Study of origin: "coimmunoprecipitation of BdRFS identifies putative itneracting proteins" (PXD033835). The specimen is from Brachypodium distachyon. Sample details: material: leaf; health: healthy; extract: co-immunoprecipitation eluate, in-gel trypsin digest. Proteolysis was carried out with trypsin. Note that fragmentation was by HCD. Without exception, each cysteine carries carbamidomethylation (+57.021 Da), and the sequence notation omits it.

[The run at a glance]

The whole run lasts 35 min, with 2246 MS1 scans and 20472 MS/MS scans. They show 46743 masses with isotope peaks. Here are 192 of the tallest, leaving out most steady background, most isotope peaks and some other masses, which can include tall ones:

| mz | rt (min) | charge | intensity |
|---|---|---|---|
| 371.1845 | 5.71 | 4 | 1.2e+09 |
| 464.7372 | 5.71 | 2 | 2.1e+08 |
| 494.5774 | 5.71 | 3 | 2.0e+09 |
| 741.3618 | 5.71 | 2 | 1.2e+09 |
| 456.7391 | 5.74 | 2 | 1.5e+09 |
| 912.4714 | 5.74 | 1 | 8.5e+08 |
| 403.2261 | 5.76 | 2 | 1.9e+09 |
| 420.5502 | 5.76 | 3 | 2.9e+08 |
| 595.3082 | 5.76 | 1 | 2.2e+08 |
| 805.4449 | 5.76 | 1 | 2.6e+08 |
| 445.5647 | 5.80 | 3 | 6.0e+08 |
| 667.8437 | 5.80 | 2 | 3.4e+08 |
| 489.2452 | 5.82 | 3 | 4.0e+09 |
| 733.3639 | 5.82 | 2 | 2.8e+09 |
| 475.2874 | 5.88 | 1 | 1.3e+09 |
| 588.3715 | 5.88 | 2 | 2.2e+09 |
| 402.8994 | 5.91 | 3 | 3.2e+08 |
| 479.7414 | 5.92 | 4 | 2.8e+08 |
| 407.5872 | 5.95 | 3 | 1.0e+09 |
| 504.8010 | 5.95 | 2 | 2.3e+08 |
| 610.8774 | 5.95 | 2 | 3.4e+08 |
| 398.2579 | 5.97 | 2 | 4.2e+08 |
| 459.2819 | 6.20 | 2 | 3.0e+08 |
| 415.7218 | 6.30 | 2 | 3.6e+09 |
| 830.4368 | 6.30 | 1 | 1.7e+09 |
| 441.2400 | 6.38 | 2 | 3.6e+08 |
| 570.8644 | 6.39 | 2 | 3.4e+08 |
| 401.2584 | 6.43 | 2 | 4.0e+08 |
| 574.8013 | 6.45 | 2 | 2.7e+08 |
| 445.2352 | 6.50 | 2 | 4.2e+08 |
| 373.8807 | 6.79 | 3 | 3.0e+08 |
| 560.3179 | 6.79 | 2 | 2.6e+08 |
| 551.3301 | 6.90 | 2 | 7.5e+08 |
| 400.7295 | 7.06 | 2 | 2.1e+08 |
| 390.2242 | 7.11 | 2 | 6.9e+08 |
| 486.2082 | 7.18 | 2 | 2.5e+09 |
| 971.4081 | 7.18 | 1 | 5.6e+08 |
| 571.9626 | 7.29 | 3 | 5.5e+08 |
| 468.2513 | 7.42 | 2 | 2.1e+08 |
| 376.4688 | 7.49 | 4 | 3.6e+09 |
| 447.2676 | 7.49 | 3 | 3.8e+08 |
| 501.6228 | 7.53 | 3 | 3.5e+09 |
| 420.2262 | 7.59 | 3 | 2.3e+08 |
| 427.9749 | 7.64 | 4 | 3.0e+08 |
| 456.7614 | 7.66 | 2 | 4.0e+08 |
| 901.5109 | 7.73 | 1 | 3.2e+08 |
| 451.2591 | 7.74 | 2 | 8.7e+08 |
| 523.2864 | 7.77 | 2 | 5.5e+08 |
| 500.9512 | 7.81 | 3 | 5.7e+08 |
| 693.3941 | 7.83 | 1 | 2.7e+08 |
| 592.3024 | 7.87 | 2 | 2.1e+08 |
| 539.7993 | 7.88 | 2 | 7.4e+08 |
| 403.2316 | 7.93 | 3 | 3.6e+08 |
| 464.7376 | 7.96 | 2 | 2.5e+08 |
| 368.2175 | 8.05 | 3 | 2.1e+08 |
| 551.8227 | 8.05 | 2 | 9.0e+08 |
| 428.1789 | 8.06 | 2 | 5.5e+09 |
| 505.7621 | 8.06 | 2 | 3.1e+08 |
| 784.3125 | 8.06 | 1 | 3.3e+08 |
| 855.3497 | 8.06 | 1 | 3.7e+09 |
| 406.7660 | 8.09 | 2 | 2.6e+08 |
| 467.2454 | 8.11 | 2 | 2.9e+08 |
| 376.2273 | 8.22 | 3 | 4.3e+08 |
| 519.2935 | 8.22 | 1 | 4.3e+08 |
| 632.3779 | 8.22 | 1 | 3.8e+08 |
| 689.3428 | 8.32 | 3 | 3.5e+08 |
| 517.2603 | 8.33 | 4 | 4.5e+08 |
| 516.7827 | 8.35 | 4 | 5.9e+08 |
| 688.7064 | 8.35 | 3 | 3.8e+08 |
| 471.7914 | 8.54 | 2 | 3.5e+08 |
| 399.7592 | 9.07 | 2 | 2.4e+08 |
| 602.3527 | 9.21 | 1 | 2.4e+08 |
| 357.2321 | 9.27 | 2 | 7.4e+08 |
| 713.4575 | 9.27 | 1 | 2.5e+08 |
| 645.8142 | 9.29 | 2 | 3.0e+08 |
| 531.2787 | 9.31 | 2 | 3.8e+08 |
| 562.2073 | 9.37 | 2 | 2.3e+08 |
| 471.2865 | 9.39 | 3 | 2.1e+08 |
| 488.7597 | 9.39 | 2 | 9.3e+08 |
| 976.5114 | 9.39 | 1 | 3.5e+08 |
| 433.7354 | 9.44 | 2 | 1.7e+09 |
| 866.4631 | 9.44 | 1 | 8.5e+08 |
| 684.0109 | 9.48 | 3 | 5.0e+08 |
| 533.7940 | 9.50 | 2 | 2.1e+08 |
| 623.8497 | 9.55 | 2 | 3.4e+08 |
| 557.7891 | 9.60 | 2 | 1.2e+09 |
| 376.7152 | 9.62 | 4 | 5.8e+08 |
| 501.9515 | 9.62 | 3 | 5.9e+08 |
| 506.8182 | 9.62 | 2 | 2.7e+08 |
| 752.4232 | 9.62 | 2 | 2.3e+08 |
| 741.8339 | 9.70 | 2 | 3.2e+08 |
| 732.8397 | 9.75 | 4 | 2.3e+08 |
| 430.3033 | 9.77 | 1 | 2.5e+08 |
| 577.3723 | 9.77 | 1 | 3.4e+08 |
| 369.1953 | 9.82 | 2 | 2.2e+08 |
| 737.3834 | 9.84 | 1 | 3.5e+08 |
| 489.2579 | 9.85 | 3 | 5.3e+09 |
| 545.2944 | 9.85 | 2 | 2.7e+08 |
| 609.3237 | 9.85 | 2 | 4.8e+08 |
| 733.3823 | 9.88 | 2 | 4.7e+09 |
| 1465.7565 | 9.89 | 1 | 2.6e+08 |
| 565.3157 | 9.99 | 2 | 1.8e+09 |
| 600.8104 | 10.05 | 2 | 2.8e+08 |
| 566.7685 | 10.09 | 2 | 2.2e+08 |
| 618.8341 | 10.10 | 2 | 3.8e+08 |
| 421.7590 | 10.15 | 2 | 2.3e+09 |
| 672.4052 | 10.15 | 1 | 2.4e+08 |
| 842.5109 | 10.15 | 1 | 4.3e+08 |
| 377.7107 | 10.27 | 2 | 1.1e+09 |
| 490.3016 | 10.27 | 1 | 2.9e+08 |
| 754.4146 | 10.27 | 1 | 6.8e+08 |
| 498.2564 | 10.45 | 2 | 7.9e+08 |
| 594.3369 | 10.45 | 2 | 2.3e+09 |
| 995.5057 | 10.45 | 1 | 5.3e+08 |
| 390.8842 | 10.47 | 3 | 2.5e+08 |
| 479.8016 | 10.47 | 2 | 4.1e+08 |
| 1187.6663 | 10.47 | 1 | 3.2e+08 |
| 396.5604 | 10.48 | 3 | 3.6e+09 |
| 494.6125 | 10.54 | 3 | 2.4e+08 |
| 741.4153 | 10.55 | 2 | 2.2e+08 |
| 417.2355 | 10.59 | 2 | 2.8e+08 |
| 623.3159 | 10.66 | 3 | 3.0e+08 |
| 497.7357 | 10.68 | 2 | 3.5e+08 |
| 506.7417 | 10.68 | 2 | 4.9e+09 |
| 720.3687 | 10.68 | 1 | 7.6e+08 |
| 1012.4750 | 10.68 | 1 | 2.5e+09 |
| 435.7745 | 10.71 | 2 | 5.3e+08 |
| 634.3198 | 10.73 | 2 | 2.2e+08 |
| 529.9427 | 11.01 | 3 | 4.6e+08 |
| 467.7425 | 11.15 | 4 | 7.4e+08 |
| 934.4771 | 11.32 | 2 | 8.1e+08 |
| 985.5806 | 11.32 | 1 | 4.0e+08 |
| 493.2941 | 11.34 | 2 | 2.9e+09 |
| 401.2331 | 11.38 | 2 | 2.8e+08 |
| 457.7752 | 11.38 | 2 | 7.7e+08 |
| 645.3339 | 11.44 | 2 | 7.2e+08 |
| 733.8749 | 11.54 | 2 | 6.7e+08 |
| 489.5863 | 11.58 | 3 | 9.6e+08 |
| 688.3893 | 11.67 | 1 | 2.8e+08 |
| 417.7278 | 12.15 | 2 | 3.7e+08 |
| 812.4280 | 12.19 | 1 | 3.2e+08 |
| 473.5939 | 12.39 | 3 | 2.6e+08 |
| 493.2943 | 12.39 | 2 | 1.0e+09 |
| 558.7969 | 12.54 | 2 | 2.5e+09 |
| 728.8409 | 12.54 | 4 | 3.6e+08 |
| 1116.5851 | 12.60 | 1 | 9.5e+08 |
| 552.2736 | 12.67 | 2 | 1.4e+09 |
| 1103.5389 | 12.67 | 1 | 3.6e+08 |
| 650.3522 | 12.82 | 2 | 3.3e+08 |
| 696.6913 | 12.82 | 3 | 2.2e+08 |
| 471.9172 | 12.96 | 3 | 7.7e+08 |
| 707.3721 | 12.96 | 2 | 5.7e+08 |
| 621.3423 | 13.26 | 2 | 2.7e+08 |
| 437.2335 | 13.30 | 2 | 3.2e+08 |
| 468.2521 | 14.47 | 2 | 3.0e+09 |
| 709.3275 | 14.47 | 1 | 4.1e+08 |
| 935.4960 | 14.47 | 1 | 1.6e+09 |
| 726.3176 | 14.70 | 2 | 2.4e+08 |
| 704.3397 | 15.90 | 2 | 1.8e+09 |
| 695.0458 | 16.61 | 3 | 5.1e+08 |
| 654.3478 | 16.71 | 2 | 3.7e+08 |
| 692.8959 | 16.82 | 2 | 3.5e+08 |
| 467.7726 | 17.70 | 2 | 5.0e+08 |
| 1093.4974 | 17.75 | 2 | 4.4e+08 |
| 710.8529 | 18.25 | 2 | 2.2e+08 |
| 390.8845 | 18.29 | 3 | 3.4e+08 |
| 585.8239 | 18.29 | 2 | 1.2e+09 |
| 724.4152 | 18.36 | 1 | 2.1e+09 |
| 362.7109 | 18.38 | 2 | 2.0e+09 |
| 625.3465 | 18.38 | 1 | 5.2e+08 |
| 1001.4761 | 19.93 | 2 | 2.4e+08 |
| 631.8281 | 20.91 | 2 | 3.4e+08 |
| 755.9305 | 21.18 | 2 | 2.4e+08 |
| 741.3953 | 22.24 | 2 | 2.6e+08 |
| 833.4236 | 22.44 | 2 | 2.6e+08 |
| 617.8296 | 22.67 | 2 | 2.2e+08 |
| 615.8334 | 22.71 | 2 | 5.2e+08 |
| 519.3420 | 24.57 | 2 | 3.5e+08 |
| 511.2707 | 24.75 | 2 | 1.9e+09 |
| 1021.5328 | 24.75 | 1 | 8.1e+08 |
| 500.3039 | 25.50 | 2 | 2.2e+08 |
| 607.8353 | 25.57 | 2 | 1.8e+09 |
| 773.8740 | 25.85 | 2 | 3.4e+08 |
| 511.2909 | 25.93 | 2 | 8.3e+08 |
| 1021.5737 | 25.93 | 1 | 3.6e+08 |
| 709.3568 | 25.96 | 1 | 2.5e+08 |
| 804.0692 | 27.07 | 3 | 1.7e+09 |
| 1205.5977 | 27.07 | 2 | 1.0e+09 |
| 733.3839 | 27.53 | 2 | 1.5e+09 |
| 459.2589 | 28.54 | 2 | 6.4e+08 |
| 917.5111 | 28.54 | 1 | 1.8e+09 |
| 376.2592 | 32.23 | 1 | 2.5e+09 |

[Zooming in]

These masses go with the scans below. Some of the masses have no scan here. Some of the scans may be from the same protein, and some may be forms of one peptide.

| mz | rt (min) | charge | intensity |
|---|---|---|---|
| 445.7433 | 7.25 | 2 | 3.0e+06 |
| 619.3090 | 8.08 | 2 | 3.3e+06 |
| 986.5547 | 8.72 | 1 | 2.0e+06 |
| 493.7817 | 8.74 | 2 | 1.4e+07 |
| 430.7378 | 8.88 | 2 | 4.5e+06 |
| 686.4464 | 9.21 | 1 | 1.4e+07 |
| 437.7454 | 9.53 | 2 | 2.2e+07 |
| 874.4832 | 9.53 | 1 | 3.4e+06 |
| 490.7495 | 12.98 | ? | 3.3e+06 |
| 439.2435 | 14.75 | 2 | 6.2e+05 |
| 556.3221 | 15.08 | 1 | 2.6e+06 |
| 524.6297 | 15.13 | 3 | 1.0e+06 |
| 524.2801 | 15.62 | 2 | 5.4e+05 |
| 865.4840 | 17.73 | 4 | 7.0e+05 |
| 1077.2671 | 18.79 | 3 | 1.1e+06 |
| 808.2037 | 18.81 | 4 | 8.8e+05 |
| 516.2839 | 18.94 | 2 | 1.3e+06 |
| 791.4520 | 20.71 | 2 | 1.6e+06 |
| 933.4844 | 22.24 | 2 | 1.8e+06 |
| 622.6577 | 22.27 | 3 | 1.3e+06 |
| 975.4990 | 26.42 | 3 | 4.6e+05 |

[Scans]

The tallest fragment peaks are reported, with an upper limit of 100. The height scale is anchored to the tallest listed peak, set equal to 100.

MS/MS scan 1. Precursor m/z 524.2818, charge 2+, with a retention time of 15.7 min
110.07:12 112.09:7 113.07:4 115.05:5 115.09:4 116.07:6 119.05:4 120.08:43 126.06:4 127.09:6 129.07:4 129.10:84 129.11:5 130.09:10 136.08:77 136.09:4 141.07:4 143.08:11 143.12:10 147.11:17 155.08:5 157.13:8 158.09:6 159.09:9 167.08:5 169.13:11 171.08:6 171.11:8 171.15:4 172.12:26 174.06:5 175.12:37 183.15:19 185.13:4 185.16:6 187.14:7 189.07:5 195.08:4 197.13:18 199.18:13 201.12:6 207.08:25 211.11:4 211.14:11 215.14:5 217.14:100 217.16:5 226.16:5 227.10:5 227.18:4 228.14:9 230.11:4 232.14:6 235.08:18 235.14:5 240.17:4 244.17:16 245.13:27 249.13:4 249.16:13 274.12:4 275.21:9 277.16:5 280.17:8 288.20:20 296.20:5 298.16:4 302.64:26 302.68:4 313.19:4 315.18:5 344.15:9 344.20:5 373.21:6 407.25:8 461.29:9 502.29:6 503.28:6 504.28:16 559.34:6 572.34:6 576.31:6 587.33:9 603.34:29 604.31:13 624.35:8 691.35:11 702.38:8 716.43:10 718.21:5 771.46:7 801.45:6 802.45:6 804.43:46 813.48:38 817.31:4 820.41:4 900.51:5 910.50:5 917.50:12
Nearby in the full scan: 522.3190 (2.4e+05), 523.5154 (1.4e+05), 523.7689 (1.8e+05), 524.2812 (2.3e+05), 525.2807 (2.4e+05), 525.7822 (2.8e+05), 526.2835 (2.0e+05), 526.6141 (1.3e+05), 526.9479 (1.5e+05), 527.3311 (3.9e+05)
Peak annotations:
ion	m/z
y7	813.48
y1	175.12
a2	207.08
y2	288.20
b2	235.08
y4	504.28
y6	716.43
y7++	407.25
R-NH3 immonium	112.09
y1-NH3	158.09
b2-CH4SO	171.08
R immonium	129.11
y8	900.51
Top hit: M(ox)SPLVSELR [almost certain]
Source protein: malate dehydrogenase (BRADI_3g37140v3, I1I7H2)

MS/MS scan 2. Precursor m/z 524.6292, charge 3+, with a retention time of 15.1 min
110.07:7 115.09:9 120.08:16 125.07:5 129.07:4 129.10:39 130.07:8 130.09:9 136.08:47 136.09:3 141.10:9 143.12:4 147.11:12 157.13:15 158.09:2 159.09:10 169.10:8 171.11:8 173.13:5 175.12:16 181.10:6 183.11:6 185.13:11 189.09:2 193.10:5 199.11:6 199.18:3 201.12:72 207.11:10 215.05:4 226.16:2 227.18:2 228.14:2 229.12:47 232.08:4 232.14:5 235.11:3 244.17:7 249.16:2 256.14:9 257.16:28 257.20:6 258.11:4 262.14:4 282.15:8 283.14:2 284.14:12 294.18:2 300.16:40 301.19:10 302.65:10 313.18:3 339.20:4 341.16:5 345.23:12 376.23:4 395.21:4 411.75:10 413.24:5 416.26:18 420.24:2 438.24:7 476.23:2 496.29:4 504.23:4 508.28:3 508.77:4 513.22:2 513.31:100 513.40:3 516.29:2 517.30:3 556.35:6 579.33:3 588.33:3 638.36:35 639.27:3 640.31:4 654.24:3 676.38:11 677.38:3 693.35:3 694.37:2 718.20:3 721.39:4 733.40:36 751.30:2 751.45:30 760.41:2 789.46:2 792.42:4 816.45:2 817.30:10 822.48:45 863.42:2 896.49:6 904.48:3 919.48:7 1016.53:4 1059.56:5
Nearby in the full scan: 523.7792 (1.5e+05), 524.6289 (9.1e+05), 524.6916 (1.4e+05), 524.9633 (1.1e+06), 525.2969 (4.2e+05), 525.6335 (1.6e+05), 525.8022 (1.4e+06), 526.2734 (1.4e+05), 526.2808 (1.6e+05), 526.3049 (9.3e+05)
Peak annotations:
ion	m/z
y5	513.31
Y immonium	136.08
int PTT	300.16
b2++	129.10
y7	733.40
y5++	257.16
y4	416.26
y1	175.12
y3	345.23
y6	676.38
W immonium	159.09
int PTT-H2O	282.15
y8	919.48
b2	257.20
b5	556.35
b8	896.49
int PWG	341.16
y2	232.14
b9	1059.56
y9	1016.53
y9++	508.77
y5-NH3	496.29
int PALG	339.20
int PTTPWG	640.31
b7++	420.24
y1-NH3	158.09
Top hit: KKPTTPWGYPALGR [almost certain]
Source protein: Large ribosomal subunit protein uL2c (rpl2, A0A2K4MZN6)

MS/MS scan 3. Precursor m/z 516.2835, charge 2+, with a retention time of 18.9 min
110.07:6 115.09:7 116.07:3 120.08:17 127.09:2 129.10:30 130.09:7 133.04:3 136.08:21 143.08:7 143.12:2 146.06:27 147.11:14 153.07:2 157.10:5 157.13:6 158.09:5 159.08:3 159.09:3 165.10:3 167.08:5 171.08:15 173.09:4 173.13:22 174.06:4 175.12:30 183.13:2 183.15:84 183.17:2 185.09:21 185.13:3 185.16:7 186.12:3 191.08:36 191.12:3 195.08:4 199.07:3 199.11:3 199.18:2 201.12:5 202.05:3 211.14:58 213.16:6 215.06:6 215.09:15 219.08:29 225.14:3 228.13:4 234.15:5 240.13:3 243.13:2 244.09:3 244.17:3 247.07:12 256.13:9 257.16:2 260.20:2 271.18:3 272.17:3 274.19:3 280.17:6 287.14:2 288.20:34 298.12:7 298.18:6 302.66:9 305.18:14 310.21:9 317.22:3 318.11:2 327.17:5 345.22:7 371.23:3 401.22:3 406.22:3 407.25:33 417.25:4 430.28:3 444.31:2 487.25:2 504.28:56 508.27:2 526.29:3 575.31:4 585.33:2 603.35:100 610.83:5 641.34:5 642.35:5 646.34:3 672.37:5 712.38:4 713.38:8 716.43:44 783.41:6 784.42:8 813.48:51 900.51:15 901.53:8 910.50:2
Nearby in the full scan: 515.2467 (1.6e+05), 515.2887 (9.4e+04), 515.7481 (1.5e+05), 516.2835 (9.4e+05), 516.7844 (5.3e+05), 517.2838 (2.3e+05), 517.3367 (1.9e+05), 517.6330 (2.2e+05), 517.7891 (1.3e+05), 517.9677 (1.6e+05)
Relative to scan 1, the neutral mass is about 16.00 Da lighter. Recurring here: scan 1's y1, y2, y4, y6, y7, y7++ and y8. Moved by the same mass: scan 1's b2 to 219.08.
Peak annotations:
ion	m/z
y5	603.35
int PL-CO	183.15
int PL	211.14
y4	504.28
y7	813.48
y6	716.43
a2	191.08
y2	288.20
y7++	407.25
y1	175.12
b2	219.08
int SP	185.09
y8	900.51
int PLV	310.21
b3-H2O	298.12
int LV-CO	185.16
int SPL	298.18
int SPL-H2O	280.17
int LV	213.16
int SP-H2O	167.08
int SP-CO	157.10
y1-NH3	158.09
y3	417.25
y2-NH3	271.18
int PLVSE	526.29
y4-NH3	487.25
int EL	243.13
Top hit: MSPLVSELR [almost certain]
Source protein: malate dehydrogenase (BRADI_3g37140v3, I1I7H2)

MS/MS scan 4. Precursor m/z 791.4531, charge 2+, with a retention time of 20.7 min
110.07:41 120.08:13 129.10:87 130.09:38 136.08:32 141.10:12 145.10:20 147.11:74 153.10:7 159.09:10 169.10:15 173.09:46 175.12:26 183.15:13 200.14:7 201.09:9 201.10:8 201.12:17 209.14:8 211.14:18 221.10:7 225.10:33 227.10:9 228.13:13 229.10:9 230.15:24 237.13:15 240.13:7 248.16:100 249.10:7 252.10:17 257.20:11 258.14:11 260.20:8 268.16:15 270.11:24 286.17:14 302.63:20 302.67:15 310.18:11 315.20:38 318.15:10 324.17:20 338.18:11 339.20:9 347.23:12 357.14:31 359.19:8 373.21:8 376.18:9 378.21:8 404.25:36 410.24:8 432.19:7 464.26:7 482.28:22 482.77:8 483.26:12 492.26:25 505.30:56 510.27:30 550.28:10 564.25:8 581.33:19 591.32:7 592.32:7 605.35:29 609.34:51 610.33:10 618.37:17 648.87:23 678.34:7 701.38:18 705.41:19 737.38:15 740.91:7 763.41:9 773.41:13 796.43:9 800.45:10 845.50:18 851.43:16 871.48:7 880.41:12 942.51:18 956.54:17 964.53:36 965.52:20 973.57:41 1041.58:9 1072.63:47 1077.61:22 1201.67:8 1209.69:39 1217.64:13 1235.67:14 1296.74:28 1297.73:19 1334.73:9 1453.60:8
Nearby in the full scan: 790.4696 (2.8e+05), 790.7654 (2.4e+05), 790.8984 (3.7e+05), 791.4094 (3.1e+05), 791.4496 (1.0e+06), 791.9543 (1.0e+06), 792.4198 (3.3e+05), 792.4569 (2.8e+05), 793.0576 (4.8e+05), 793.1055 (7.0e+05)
Peak annotations:
ion	m/z
y2	248.16
y1-H2O	129.10
y1	147.11
y5	505.30
b6	609.34
y10	1072.63
b2	173.09
y9	973.57
H immonium	110.07
y11	1209.69
y1-NH3	130.09
b9	964.53
y4	404.25
int SH	225.10
b5	510.27
y11++	605.35
y12	1296.74
b5-H2O	492.26
y2-H2O	230.15
y12++	648.87
b10	1077.61
a2	145.10
int SHV	324.17
y13++	705.41
y8	845.50
int IS	201.12
y6	618.37
y9-NH3	956.54
b8	851.43
b7	737.38
int HV	237.13
b3-H2O	268.16
b3	286.17
b12	1235.67
int VQ	228.13
y3	347.23
int TGV	258.14
int ISH	338.18
b13	1334.73
int TGVT	359.19
b9++	482.77
int HV-CO	209.14
b4	373.21
b6-H2O	591.32
y14++	740.91
int VQ-CO	200.14
int TGV-H2O	240.13
Top hit: TAISHVQNLITGVTK [almost certain]
Source protein: Large ribosomal subunit protein uL6 alpha-beta domain-containing protein (LOC100834080, I1GSH4)

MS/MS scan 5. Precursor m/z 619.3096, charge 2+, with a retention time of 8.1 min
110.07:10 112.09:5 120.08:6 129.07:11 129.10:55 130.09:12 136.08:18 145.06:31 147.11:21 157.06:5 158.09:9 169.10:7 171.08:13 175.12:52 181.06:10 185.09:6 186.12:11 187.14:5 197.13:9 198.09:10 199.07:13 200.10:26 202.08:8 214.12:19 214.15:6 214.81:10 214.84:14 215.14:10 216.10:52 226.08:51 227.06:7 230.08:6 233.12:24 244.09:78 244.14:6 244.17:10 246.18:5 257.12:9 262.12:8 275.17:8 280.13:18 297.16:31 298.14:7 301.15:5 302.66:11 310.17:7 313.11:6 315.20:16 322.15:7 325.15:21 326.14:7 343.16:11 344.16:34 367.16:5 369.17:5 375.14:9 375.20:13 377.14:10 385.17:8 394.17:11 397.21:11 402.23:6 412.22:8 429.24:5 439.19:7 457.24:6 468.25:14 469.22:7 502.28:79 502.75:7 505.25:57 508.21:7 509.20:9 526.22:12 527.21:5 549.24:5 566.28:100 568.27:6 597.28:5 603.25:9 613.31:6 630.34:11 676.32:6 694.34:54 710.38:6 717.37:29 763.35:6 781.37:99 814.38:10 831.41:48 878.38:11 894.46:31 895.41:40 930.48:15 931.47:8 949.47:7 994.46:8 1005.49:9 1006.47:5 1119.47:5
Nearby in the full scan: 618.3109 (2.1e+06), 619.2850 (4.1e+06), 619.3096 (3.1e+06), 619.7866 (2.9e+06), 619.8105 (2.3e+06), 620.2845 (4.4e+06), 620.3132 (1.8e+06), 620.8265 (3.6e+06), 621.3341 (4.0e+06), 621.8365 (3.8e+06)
Peak annotations:
ion	m/z
y7	781.37
y1-H2O	129.10
y6	694.34
b3	216.10
b4	344.16
b2	145.06
y8	894.46
y1	147.11
int PEA-H2O	280.13
Y immonium	136.08
y4	468.25
y1-NH3	130.09
y3	397.21
b3-H2O	198.09
int GAQ	257.12
y9-NH3	1005.49
int SPEA	385.17
y2	310.17
int PEA	298.14
y9-H2O++	502.75
b4-H2O	326.14
b5	457.24
y5	597.28
a5	429.24
Top hit: SGAQISPEASYK [almost certain]
Source protein: malate dehydrogenase (BRADI_3g37140v3, I1I7H2)

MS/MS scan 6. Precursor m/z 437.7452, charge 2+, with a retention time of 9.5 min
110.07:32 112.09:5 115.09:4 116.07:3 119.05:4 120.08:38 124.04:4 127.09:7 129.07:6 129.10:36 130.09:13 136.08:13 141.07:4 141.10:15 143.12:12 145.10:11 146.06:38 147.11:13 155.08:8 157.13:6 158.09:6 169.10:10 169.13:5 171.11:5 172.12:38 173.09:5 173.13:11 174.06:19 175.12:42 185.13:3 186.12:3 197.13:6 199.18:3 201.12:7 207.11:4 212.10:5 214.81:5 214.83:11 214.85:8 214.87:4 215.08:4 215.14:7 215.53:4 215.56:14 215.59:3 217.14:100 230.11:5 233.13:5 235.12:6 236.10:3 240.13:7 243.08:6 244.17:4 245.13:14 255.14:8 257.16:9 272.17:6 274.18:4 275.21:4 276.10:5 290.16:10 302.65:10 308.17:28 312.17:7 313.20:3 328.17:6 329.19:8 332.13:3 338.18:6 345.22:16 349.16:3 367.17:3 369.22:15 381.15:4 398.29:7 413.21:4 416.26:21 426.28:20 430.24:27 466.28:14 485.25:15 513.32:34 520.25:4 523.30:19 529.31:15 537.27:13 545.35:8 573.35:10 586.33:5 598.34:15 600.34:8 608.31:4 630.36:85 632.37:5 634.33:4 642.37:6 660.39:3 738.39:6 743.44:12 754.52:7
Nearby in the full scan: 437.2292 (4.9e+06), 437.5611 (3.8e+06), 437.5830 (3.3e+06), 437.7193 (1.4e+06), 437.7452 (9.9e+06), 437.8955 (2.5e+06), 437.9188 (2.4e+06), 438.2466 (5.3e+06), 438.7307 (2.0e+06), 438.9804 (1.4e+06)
Peak annotations:
ion	m/z
a2	217.14
y6	630.36
y1	175.12
y4	430.24
y5	529.31
b2	245.13
y7	743.44
y3	329.19
y2-NH3	255.14
y3-NH3	312.17
y1-NH3	158.09
y2	272.17
b3-H2O	328.17
R-NH3 immonium	112.09
y4-NH3++	207.11
y4-NH3	413.21
Top hit: MITVTGPR [almost certain]
Source protein: a variant or close relative of Large ribosomal subunit protein uL6 alpha-beta domain-containing protein (LOC100834080, I1GSH4)

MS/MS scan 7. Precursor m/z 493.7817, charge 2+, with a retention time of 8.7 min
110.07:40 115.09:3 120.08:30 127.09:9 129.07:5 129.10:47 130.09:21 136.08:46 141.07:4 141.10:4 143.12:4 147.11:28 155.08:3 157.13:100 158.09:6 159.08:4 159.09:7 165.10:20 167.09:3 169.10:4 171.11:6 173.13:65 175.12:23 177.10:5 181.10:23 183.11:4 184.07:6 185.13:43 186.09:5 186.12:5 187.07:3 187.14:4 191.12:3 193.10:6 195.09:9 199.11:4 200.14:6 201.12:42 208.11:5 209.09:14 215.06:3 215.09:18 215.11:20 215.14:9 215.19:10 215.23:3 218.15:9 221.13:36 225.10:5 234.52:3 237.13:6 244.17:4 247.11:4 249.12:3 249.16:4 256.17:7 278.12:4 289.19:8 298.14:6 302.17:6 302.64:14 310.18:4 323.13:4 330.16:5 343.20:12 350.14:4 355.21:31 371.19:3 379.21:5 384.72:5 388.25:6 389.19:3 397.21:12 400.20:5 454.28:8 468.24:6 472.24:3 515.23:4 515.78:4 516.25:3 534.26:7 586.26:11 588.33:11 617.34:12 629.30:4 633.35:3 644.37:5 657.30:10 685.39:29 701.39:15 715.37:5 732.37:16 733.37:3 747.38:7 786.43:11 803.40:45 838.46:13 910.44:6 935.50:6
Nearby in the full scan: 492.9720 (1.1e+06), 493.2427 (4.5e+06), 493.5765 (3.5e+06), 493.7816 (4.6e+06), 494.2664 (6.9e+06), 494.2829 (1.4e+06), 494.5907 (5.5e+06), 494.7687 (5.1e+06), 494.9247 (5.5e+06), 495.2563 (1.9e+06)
Peak annotations:
ion	m/z
a2	173.13
y1-H2O	129.10
b2	201.12
y7	685.39
y1	147.11
y1-NH3	130.09
int PAEV	397.21
y7++	343.20
y6	588.33
y8	786.43
y2	218.15
y3	289.19
y2-H2O	200.14
y4	388.25
b3	302.17
int PAE	298.14
int PAEVA	468.24
y8-H2O++	384.72
b2-H2O	183.11
Top hit: SLTPAEVAAK [almost certain]
Source protein: Caffeic acid O-methyltransferase (LOC100838607, I1I1F5)
Apparently also in the isolation window: ALADYVHAK (2+), giving b2 185.13, b3 256.17, y3 355.21, b4 371.19, y4 454.28, y5 617.34, y6 732.37, y7 803.40

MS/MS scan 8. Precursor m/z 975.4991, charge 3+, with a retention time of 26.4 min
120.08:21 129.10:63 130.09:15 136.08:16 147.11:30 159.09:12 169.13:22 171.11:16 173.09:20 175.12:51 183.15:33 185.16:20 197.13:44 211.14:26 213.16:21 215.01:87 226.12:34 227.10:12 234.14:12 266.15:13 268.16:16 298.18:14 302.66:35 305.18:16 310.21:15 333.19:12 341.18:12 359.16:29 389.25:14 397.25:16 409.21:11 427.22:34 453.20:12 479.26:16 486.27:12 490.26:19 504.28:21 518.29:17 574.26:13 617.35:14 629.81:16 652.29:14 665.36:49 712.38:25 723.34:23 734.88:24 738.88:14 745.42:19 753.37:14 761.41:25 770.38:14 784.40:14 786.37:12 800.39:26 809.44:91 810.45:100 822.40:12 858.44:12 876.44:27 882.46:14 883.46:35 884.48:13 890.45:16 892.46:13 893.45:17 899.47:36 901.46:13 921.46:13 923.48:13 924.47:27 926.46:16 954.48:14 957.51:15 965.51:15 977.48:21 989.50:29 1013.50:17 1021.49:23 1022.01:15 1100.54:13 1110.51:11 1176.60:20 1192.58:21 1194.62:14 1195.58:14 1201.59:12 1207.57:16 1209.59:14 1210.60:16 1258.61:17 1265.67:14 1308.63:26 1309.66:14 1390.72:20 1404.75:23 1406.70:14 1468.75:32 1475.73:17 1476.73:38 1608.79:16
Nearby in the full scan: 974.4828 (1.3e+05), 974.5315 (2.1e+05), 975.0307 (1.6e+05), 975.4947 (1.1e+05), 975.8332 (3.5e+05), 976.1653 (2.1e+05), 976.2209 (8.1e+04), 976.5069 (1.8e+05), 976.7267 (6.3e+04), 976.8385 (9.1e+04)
Peak annotations:
ion	m/z
y1	175.12
b2	197.13
b9	899.47
y13	1468.75
y14++	800.39
b13-NH3	1308.63
y13++	734.88
y13-CH4SO	1404.75
a2	169.13
y6	745.42
y18++	1013.50
y4	518.29
y11	1258.61
y11++	629.81
int PLG	268.16
b4	397.25
y8-CH4SO	965.51
b3	310.21
y11-CH4SO	1194.62
b23-NH3++	1195.58
y3	389.25
y7	882.46
int PIS	298.18
y9	1100.54
y10	1201.59
b8	786.37
Top hit: VPISM(ox)GNALPLTDMPLGTAM(ox)HNIEITR [highly likely]
Source protein: Large ribosomal subunit protein uL2c (rpl2, A0A2K4MZN6)

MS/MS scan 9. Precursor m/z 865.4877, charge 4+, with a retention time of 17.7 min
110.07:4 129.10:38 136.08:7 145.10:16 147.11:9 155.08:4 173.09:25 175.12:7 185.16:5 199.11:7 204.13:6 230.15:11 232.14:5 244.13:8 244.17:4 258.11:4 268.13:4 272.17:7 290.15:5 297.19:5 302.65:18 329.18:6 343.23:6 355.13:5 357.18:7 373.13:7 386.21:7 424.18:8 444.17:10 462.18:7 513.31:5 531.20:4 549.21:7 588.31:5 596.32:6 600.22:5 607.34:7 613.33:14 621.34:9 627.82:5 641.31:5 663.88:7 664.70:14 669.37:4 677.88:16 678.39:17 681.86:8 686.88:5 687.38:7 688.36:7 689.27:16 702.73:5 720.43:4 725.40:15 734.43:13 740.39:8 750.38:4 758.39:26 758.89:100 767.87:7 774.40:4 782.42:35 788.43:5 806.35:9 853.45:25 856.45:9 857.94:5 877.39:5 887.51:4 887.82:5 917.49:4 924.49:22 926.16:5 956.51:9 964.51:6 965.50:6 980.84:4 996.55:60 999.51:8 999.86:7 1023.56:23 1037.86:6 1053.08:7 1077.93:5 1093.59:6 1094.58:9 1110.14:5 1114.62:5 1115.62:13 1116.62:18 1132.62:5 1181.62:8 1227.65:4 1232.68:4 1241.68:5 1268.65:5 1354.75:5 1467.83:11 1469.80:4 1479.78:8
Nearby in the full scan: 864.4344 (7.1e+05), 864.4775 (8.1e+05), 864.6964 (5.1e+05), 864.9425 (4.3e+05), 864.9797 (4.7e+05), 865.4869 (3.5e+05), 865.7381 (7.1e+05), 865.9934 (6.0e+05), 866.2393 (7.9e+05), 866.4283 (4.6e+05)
Peak annotations:
ion	m/z
y20++	996.55
b13++ isotope	678.39
b13++	677.88
y20+++	664.70
b14++	734.43
b14	1467.83
b2	230.15
b12++	621.34
y15	1479.78
y15++	740.39
y7	687.38
y1	175.12
int AVGE	357.18
b6	688.36
y21++	1053.08
b3	343.23
y6	588.31
int PTSVK	513.31
y13++	627.82
b13	1354.75
y2	232.14
b12	1241.68
b8	917.49
y7-H2O	669.37
Top hit: TKISEEKTPGGILLPTSVKPKPQGGEVVAVGEGR [highly likely]
Source protein: 20 kDa chaperonin, chloroplastic (LOC100829435, I1IQF4)

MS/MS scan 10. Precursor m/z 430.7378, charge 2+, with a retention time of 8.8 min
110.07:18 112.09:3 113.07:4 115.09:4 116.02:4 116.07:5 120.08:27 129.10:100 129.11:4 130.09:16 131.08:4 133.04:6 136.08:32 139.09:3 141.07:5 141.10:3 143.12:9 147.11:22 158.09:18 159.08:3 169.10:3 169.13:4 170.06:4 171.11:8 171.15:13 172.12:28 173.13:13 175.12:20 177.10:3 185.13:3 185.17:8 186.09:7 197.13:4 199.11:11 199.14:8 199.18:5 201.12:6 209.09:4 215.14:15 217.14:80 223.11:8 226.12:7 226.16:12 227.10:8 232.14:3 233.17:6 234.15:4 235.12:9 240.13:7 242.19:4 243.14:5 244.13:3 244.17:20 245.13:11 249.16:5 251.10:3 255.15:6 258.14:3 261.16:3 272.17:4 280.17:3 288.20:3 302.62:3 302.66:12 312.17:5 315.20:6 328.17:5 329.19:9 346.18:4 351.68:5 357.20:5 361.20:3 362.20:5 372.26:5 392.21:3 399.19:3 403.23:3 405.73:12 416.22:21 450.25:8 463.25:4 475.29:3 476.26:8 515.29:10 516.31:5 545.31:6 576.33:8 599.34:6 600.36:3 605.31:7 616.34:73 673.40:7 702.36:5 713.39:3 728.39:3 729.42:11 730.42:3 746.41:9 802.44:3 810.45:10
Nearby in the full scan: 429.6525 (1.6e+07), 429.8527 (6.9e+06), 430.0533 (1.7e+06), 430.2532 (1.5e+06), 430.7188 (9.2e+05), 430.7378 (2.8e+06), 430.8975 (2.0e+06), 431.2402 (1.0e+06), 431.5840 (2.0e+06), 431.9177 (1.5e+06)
Peak annotations:
ion	m/z
a2	217.14
y6	616.34
y4	416.22
y1	175.12
y1-NH3	158.09
y7	729.42
b2	245.13
y5	515.29
y3	329.19
int VSG-H2O	226.12
y2-NH3	255.15
b3-H2O	328.17
y3-NH3	312.17
R immonium	129.11
y2	272.17
b3	346.18
R-NH3 immonium	112.09
int VSG	244.13
y4-NH3	399.19
Top hit: MITVSGPR [almost certain]
Source protein: Large ribosomal subunit protein uL6 alpha-beta domain-containing protein (LOC100834080, I1GSH4)
Apparently also in the isolation window: NAVVVPHIASASK (3+), giving y1 147.11, b2 186.09, y2 234.15, y4 392.21, y5 463.25, y6 576.33, y8 810.45

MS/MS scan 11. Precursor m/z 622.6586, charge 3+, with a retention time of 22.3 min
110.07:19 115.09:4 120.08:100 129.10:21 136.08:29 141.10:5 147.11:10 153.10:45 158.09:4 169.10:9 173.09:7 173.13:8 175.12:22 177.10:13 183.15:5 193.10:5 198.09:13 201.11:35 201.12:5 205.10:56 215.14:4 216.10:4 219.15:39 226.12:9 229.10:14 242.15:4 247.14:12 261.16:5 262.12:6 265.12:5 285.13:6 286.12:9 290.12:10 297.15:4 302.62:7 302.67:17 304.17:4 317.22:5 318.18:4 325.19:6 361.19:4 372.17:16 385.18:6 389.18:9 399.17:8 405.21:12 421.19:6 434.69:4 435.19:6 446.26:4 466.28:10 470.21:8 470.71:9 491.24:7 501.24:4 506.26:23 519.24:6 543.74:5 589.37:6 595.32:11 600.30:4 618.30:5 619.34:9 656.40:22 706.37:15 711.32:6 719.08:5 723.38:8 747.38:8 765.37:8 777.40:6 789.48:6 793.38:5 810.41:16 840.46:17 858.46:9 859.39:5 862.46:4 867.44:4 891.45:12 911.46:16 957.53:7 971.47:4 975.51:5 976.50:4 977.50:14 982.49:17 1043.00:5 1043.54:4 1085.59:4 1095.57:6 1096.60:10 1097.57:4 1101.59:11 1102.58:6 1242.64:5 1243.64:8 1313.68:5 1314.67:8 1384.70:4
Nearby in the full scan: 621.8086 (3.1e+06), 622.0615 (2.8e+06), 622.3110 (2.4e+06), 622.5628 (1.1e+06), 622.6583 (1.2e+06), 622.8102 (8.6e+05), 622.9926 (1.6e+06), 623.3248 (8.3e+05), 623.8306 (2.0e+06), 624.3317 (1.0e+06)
Peak annotations:
ion	m/z
F immonium	120.08
a2	219.15
Y immonium	136.08
y5	506.26
y1-H2O	129.10
H immonium	110.07
int YAH	372.17
y15++	810.41
y7	706.37
y4	405.21
b2	247.14
y9	891.45
y11	1101.59
y1	147.11
y6	619.34
b6	765.37
int YAHF	519.24
int PIN	325.19
y8	777.40
y2	261.16
b5	618.30
b8	975.51
y3	318.18
b5-H2O	600.30
Top hit: FVYAHFPINASITSGNK [almost certain]
Source protein: Large ribosomal subunit protein uL6 alpha-beta domain-containing protein (LOC100834080, I1GSH4)
Apparently also in the isolation window: FGVPMGYGGPHAAFLATSQEYKR (4+), giving y1 175.12, b2 205.10, b3 304.17, y3 466.28, y4 595.32, y5 723.38, y7 911.46, y8 982.49, y10 1242.64, y11 1313.68

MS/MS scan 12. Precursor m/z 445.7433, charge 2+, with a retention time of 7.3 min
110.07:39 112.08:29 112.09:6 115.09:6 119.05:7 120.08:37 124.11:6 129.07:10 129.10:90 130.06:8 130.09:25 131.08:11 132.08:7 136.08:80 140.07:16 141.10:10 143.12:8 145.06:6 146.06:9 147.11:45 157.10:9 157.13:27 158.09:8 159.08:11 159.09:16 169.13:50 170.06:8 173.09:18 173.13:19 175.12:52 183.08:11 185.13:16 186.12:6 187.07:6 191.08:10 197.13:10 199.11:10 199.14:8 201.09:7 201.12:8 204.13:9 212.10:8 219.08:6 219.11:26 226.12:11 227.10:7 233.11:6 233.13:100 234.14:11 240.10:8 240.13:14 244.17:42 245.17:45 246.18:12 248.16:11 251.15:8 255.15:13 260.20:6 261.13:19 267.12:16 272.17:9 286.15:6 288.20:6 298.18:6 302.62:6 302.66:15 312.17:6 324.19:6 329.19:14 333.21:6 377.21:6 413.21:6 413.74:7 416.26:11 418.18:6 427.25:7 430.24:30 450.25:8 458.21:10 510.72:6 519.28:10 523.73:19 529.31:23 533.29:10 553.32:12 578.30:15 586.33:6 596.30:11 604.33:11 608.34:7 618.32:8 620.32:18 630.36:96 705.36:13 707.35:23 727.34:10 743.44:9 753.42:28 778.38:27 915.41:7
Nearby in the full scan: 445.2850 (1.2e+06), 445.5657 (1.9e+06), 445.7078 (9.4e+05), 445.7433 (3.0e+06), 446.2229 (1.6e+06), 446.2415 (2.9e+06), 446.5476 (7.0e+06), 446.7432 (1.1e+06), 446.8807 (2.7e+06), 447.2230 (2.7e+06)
Against scan 6, the neutral mass is about 16.00 Da heavier. Shared peaks include that scan's y1, y2, y3, y4, y5, y6 and y7. Moved by the same mass: that scan's b2 to 261.13.
Peak annotations:
ion	m/z
a2	233.13
y6	630.36
y1	175.12
y4	430.24
y5	529.31
b2	261.13
y3	329.19
y2-NH3	255.15
b2-CH4SO	197.13
y2	272.17
y7	743.44
y1-NH3	158.09
p-CH4SO++	413.74
y3-NH3	312.17
b3-CH4SO	298.18
R-NH3 immonium	112.09
y4-NH3	413.21
Top hit: M(ox)ITVTGPR [almost certain]
Source protein: a variant or close relative of Large ribosomal subunit protein uL6 alpha-beta domain-containing protein (LOC100834080, I1GSH4)

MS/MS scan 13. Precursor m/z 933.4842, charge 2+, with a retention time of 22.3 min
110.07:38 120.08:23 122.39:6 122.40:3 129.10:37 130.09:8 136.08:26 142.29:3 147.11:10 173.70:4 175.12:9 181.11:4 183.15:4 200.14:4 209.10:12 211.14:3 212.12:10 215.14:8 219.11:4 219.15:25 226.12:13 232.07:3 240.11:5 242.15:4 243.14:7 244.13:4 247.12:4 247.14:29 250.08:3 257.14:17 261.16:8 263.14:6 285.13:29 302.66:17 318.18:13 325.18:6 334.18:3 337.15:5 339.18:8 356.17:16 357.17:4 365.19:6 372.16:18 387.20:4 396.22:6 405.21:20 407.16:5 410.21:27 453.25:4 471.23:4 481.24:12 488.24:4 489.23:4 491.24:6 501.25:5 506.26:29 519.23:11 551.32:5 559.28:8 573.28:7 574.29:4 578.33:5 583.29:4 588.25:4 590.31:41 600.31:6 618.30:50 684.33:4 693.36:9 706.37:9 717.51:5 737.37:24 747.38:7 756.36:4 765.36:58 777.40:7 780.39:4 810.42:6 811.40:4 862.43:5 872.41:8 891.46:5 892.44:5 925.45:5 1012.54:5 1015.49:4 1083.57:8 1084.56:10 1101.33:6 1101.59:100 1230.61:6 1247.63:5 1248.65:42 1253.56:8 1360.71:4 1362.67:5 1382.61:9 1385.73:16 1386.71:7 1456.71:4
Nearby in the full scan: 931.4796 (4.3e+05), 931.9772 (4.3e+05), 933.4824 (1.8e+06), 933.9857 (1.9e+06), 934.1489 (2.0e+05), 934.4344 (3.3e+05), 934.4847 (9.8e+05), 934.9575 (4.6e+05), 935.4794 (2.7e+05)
The same neutral mass as scan 11, at another charge and at about the same time. The peaks in common include that scan's y3, y4, y5, y7, y8, y9, y11 and y15++.
Peak annotations:
ion	m/z
y11	1101.59
b6	765.36
b5	618.30
y12	1248.65
a5	590.31
H immonium	110.07
y1-H2O	129.10
int HF	285.13
b2	247.14
y5	506.26
b3	410.21
Y immonium	136.08
a2	219.15
a6	737.37
F immonium	120.08
y4	405.21
int YAH	372.16
int HF-CO	257.14
y13	1385.73
int AHF	356.17
y3	318.18
int AH	209.10
b4	481.24
int YAHF	519.23
y11-NH3	1084.56
y1	147.11
y7	706.37
y13++	693.36
y1-NH3	130.09
y11-H2O	1083.57
int IT	215.14
y2	261.16
y8	777.40
y2-H2O	243.14
int VY	263.14
int PIN	325.18
int PINA	396.22
y15++	810.42
b11-NH3	1230.61
y9	891.46
b7	862.43
b11	1247.63
int AH-CO	181.11
y5-NH3	489.23
y5-H2O	488.24
int PI-CO	183.15
y4-H2O	387.20
y2-NH3	244.13
b12	1360.71
int VYA	334.18
int PI	211.14
Top hit: FVYAHFPINASITSGNK [almost certain]
Source protein: Large ribosomal subunit protein uL6 alpha-beta domain-containing protein (LOC100834080, I1GSH4)

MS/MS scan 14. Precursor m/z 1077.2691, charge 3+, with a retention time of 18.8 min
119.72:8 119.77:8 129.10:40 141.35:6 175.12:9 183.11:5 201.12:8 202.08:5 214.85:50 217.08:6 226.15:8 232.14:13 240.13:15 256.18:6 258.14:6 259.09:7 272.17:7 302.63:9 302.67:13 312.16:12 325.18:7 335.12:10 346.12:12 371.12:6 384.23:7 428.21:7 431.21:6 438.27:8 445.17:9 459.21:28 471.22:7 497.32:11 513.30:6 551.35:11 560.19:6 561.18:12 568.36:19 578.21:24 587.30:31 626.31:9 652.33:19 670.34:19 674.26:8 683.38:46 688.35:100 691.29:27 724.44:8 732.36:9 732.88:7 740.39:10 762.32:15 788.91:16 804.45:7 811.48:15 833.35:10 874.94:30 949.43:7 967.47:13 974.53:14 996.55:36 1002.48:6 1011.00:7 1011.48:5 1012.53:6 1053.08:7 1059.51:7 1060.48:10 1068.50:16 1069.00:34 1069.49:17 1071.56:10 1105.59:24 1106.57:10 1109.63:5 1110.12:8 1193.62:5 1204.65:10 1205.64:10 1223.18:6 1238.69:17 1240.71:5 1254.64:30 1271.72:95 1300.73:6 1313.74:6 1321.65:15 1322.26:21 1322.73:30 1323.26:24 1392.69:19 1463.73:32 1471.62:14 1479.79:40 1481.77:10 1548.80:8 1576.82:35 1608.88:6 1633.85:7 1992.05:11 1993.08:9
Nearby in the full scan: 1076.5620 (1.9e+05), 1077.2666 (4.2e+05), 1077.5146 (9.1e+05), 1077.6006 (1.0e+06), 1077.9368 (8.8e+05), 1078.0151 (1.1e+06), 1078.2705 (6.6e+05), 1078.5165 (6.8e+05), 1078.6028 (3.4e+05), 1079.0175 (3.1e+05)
Against scan 9, the neutral mass is about 229.14 Da lighter. The peaks in common include scan 9's y1, y2, y15, y15++, y20++ and y21++. Moved by the same mass: that scan's b6 to 459.21 (b4 here), b8 to 688.35 (b6 here), b12 to 1012.53 (b10 here), b14 to 1238.69 (b12 here).
Peak annotations:
ion	m/z
b6	688.35
y26++	1271.72
y15	1479.79
y20++	996.55
b5	587.30
y13	1254.64
b4	459.21
y27++	1322.26
b6-H2O	670.34
b12	1238.69
y2	232.14
b3-H2O	312.16
int SEE	346.12
int PGGILL	551.35
y15++	740.39
y1	175.12
b2	201.12
int PGGIL	438.27
y21++	1053.08
y16++	804.45
int PGGI	325.18
int PTSVK	513.30
y27-NH3++	1313.74
a4	431.21
b10	1012.53
y25++	1223.18
b2-H2O	183.11
y22++	1109.63
Top hit: ISEEKTPGGILLPTSVKPKPQGGEVVAVGEGR [highly likely]
Source protein: 20 kDa chaperonin, chloroplastic (LOC100829435, I1IQF4)

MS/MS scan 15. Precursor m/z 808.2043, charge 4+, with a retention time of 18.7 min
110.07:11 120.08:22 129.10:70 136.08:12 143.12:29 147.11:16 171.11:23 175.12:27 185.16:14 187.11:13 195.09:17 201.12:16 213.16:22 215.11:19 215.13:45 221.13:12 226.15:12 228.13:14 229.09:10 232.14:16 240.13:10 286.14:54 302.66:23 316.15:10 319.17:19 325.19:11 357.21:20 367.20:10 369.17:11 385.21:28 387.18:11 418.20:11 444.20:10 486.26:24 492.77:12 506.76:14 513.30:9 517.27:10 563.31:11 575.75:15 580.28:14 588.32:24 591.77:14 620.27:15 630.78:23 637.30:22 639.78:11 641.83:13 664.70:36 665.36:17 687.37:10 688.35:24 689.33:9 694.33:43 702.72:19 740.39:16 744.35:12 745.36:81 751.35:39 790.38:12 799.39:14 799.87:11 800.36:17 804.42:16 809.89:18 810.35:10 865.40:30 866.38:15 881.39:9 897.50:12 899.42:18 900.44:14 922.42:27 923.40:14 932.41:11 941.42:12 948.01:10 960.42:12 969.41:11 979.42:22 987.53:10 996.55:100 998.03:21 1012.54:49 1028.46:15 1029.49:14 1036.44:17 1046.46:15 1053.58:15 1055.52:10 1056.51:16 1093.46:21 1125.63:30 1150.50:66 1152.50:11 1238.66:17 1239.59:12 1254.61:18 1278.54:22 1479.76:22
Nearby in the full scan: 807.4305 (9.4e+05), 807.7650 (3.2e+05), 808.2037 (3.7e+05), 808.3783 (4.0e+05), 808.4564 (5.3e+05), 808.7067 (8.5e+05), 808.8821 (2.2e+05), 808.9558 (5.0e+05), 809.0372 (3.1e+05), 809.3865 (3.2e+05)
Same neutral mass as scan 14, at another charge and at about the same time. Recurring here: scan 14's b2, b6, b10, y1, y2, y15++ and y20++.
Peak annotations:
ion	m/z
y20++	996.55
y6-NH3++	286.14
b10	1012.54
y20+++	664.70
b11	1125.63
y8-NH3++	385.21
y1	175.12
y6	588.32
b6	688.35
b2	201.12
y2	232.14
y15++	740.39
b10++	506.76
int GGI	228.13
y18++	897.50
b11++	563.31
y4	418.20
int PGGI	325.19
int EEK	387.18
int EEK-H2O	369.17
y20-H2O++	987.53
y7	687.37
y19++	948.01
y5	517.27
int PTSVK	513.30
Top hit: ISEEKTPGGILLPTSVKPKPQGGEVVAVGEGR [highly likely]
Source protein: 20 kDa chaperonin, chloroplastic (LOC100829435, I1IQF4)

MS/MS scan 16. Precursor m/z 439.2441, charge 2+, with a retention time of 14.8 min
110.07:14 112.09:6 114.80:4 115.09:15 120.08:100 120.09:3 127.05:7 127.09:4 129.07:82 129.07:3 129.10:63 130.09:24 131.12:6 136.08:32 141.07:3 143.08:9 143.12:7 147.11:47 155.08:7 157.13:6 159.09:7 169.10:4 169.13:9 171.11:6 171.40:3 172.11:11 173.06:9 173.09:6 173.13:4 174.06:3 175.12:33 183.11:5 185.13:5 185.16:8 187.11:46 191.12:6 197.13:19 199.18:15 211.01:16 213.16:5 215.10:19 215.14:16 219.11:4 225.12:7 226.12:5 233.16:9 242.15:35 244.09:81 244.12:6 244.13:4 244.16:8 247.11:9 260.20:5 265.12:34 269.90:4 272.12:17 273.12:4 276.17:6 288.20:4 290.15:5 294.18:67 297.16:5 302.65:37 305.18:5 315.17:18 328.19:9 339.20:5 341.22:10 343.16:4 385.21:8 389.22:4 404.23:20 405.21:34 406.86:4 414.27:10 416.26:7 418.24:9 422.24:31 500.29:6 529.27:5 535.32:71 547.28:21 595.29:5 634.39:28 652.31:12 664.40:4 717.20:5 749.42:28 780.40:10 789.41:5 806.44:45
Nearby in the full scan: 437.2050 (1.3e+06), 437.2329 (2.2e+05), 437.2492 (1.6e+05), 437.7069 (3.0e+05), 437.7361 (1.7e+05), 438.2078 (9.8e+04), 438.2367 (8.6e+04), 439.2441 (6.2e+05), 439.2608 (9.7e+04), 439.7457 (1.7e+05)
Peak annotations:
ion	m/z
F immonium	120.08
b2	129.07
b3	244.09
y4	535.32
y2	294.18
y1-H2O	129.10
y1	147.11
int DV-CO	187.11
y7	806.44
int LQ	242.15
y3-NH3	405.21
y3	422.24
y5	634.39
y6	749.42
y1-NH3	130.09
y3-H2O	404.23
int DV	215.10
a4	315.17
int GDV	272.12
int VLQ	341.22
int DVL	328.19
int GD	173.06
int GDVL	385.21
int VL-CO	185.16
y2-H2O	276.17
int VL	213.16
y7-NH3	789.41
int LQF	389.22
b4	343.16
Top hit: AGDVLQFK [almost certain]
Source protein: Plantacyanin (LOC100833453, I1GP60)

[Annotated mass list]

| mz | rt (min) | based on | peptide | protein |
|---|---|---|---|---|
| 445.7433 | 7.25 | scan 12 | M(ox)ITVTGPR | a variant or close relative of Large ribosomal subunit protein uL6 alpha-beta domain-containing protein (I1GSH4) |
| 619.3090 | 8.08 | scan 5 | SGAQISPEASYK | malate dehydrogenase (I1I7H2) |
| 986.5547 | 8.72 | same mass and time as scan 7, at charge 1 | SLTPAEVAAK | Caffeic acid O-methyltransferase (I1I1F5) |
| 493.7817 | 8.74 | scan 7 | SLTPAEVAAK | Caffeic acid O-methyltransferase (I1I1F5) |
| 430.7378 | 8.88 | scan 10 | MITVSGPR | Large ribosomal subunit protein uL6 alpha-beta domain-containing protein (I1GSH4) |
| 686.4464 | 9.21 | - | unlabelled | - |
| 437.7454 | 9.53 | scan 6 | MITVTGPR | a variant or close relative of Large ribosomal subunit protein uL6 alpha-beta domain-containing protein (I1GSH4) |
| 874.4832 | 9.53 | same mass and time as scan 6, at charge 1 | MITVTGPR | a variant or close relative of Large ribosomal subunit protein uL6 alpha-beta domain-containing protein (I1GSH4) |
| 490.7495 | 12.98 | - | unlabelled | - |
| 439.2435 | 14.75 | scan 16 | AGDVLQFK | Plantacyanin (I1GP60) |
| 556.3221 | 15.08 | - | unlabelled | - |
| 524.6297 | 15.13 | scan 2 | KKPTTPWGYPALGR | rpl2 |
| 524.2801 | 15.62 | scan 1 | M(ox)SPLVSELR | malate dehydrogenase (I1I7H2) |
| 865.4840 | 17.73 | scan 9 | TKISEEKTPGGILLPTSVKPKPQGGEVVAVGEGR | 20 kDa chaperonin, chloroplastic (I1IQF4) |
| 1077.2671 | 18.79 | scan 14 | ISEEKTPGGILLPTSVKPKPQGGEVVAVGEGR | 20 kDa chaperonin, chloroplastic (I1IQF4) |
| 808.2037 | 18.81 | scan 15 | ISEEKTPGGILLPTSVKPKPQGGEVVAVGEGR | 20 kDa chaperonin, chloroplastic (I1IQF4) |
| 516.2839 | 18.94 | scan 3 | MSPLVSELR | malate dehydrogenase (I1I7H2) |
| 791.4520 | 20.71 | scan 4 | TAISHVQNLITGVTK | Large ribosomal subunit protein uL6 alpha-beta domain-containing protein (I1GSH4) |
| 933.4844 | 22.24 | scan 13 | FVYAHFPINASITSGNK | Large ribosomal subunit protein uL6 alpha-beta domain-containing protein (I1GSH4) |
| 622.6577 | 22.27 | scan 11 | FVYAHFPINASITSGNK | Large ribosomal subunit protein uL6 alpha-beta domain-containing protein (I1GSH4) |
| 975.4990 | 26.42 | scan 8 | VPISM(ox)GNALPLTDMPLGTAM(ox)HNIEITR | rpl2 |

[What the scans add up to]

- Scans 1, 3 and 5: 2 peptides of malate dehydrogenase (BRADI_3g37140v3, I1I7H2). These scans cover residues 67-78 and 98-106 of its 398 residues.
- Scans 2 and 8: 2 peptides of Large ribosomal subunit protein uL2c (rpl2, A0A2K4MZN6). These scans cover residues 120-146 and 242-255 of its 273 residues.
- Scans 4, 6, 10, 11, 12 and 13: 4 peptides of Large ribosomal subunit protein uL6 alpha-beta domain-containing protein (LOC100834080, I1GSH4) or of its close relatives.
- Scans 9, 14 and 15: 2 peptides of 20 kDa chaperonin, chloroplastic (LOC100829435, I1IQF4). These scans cover residues 70-103 of its 249 residues.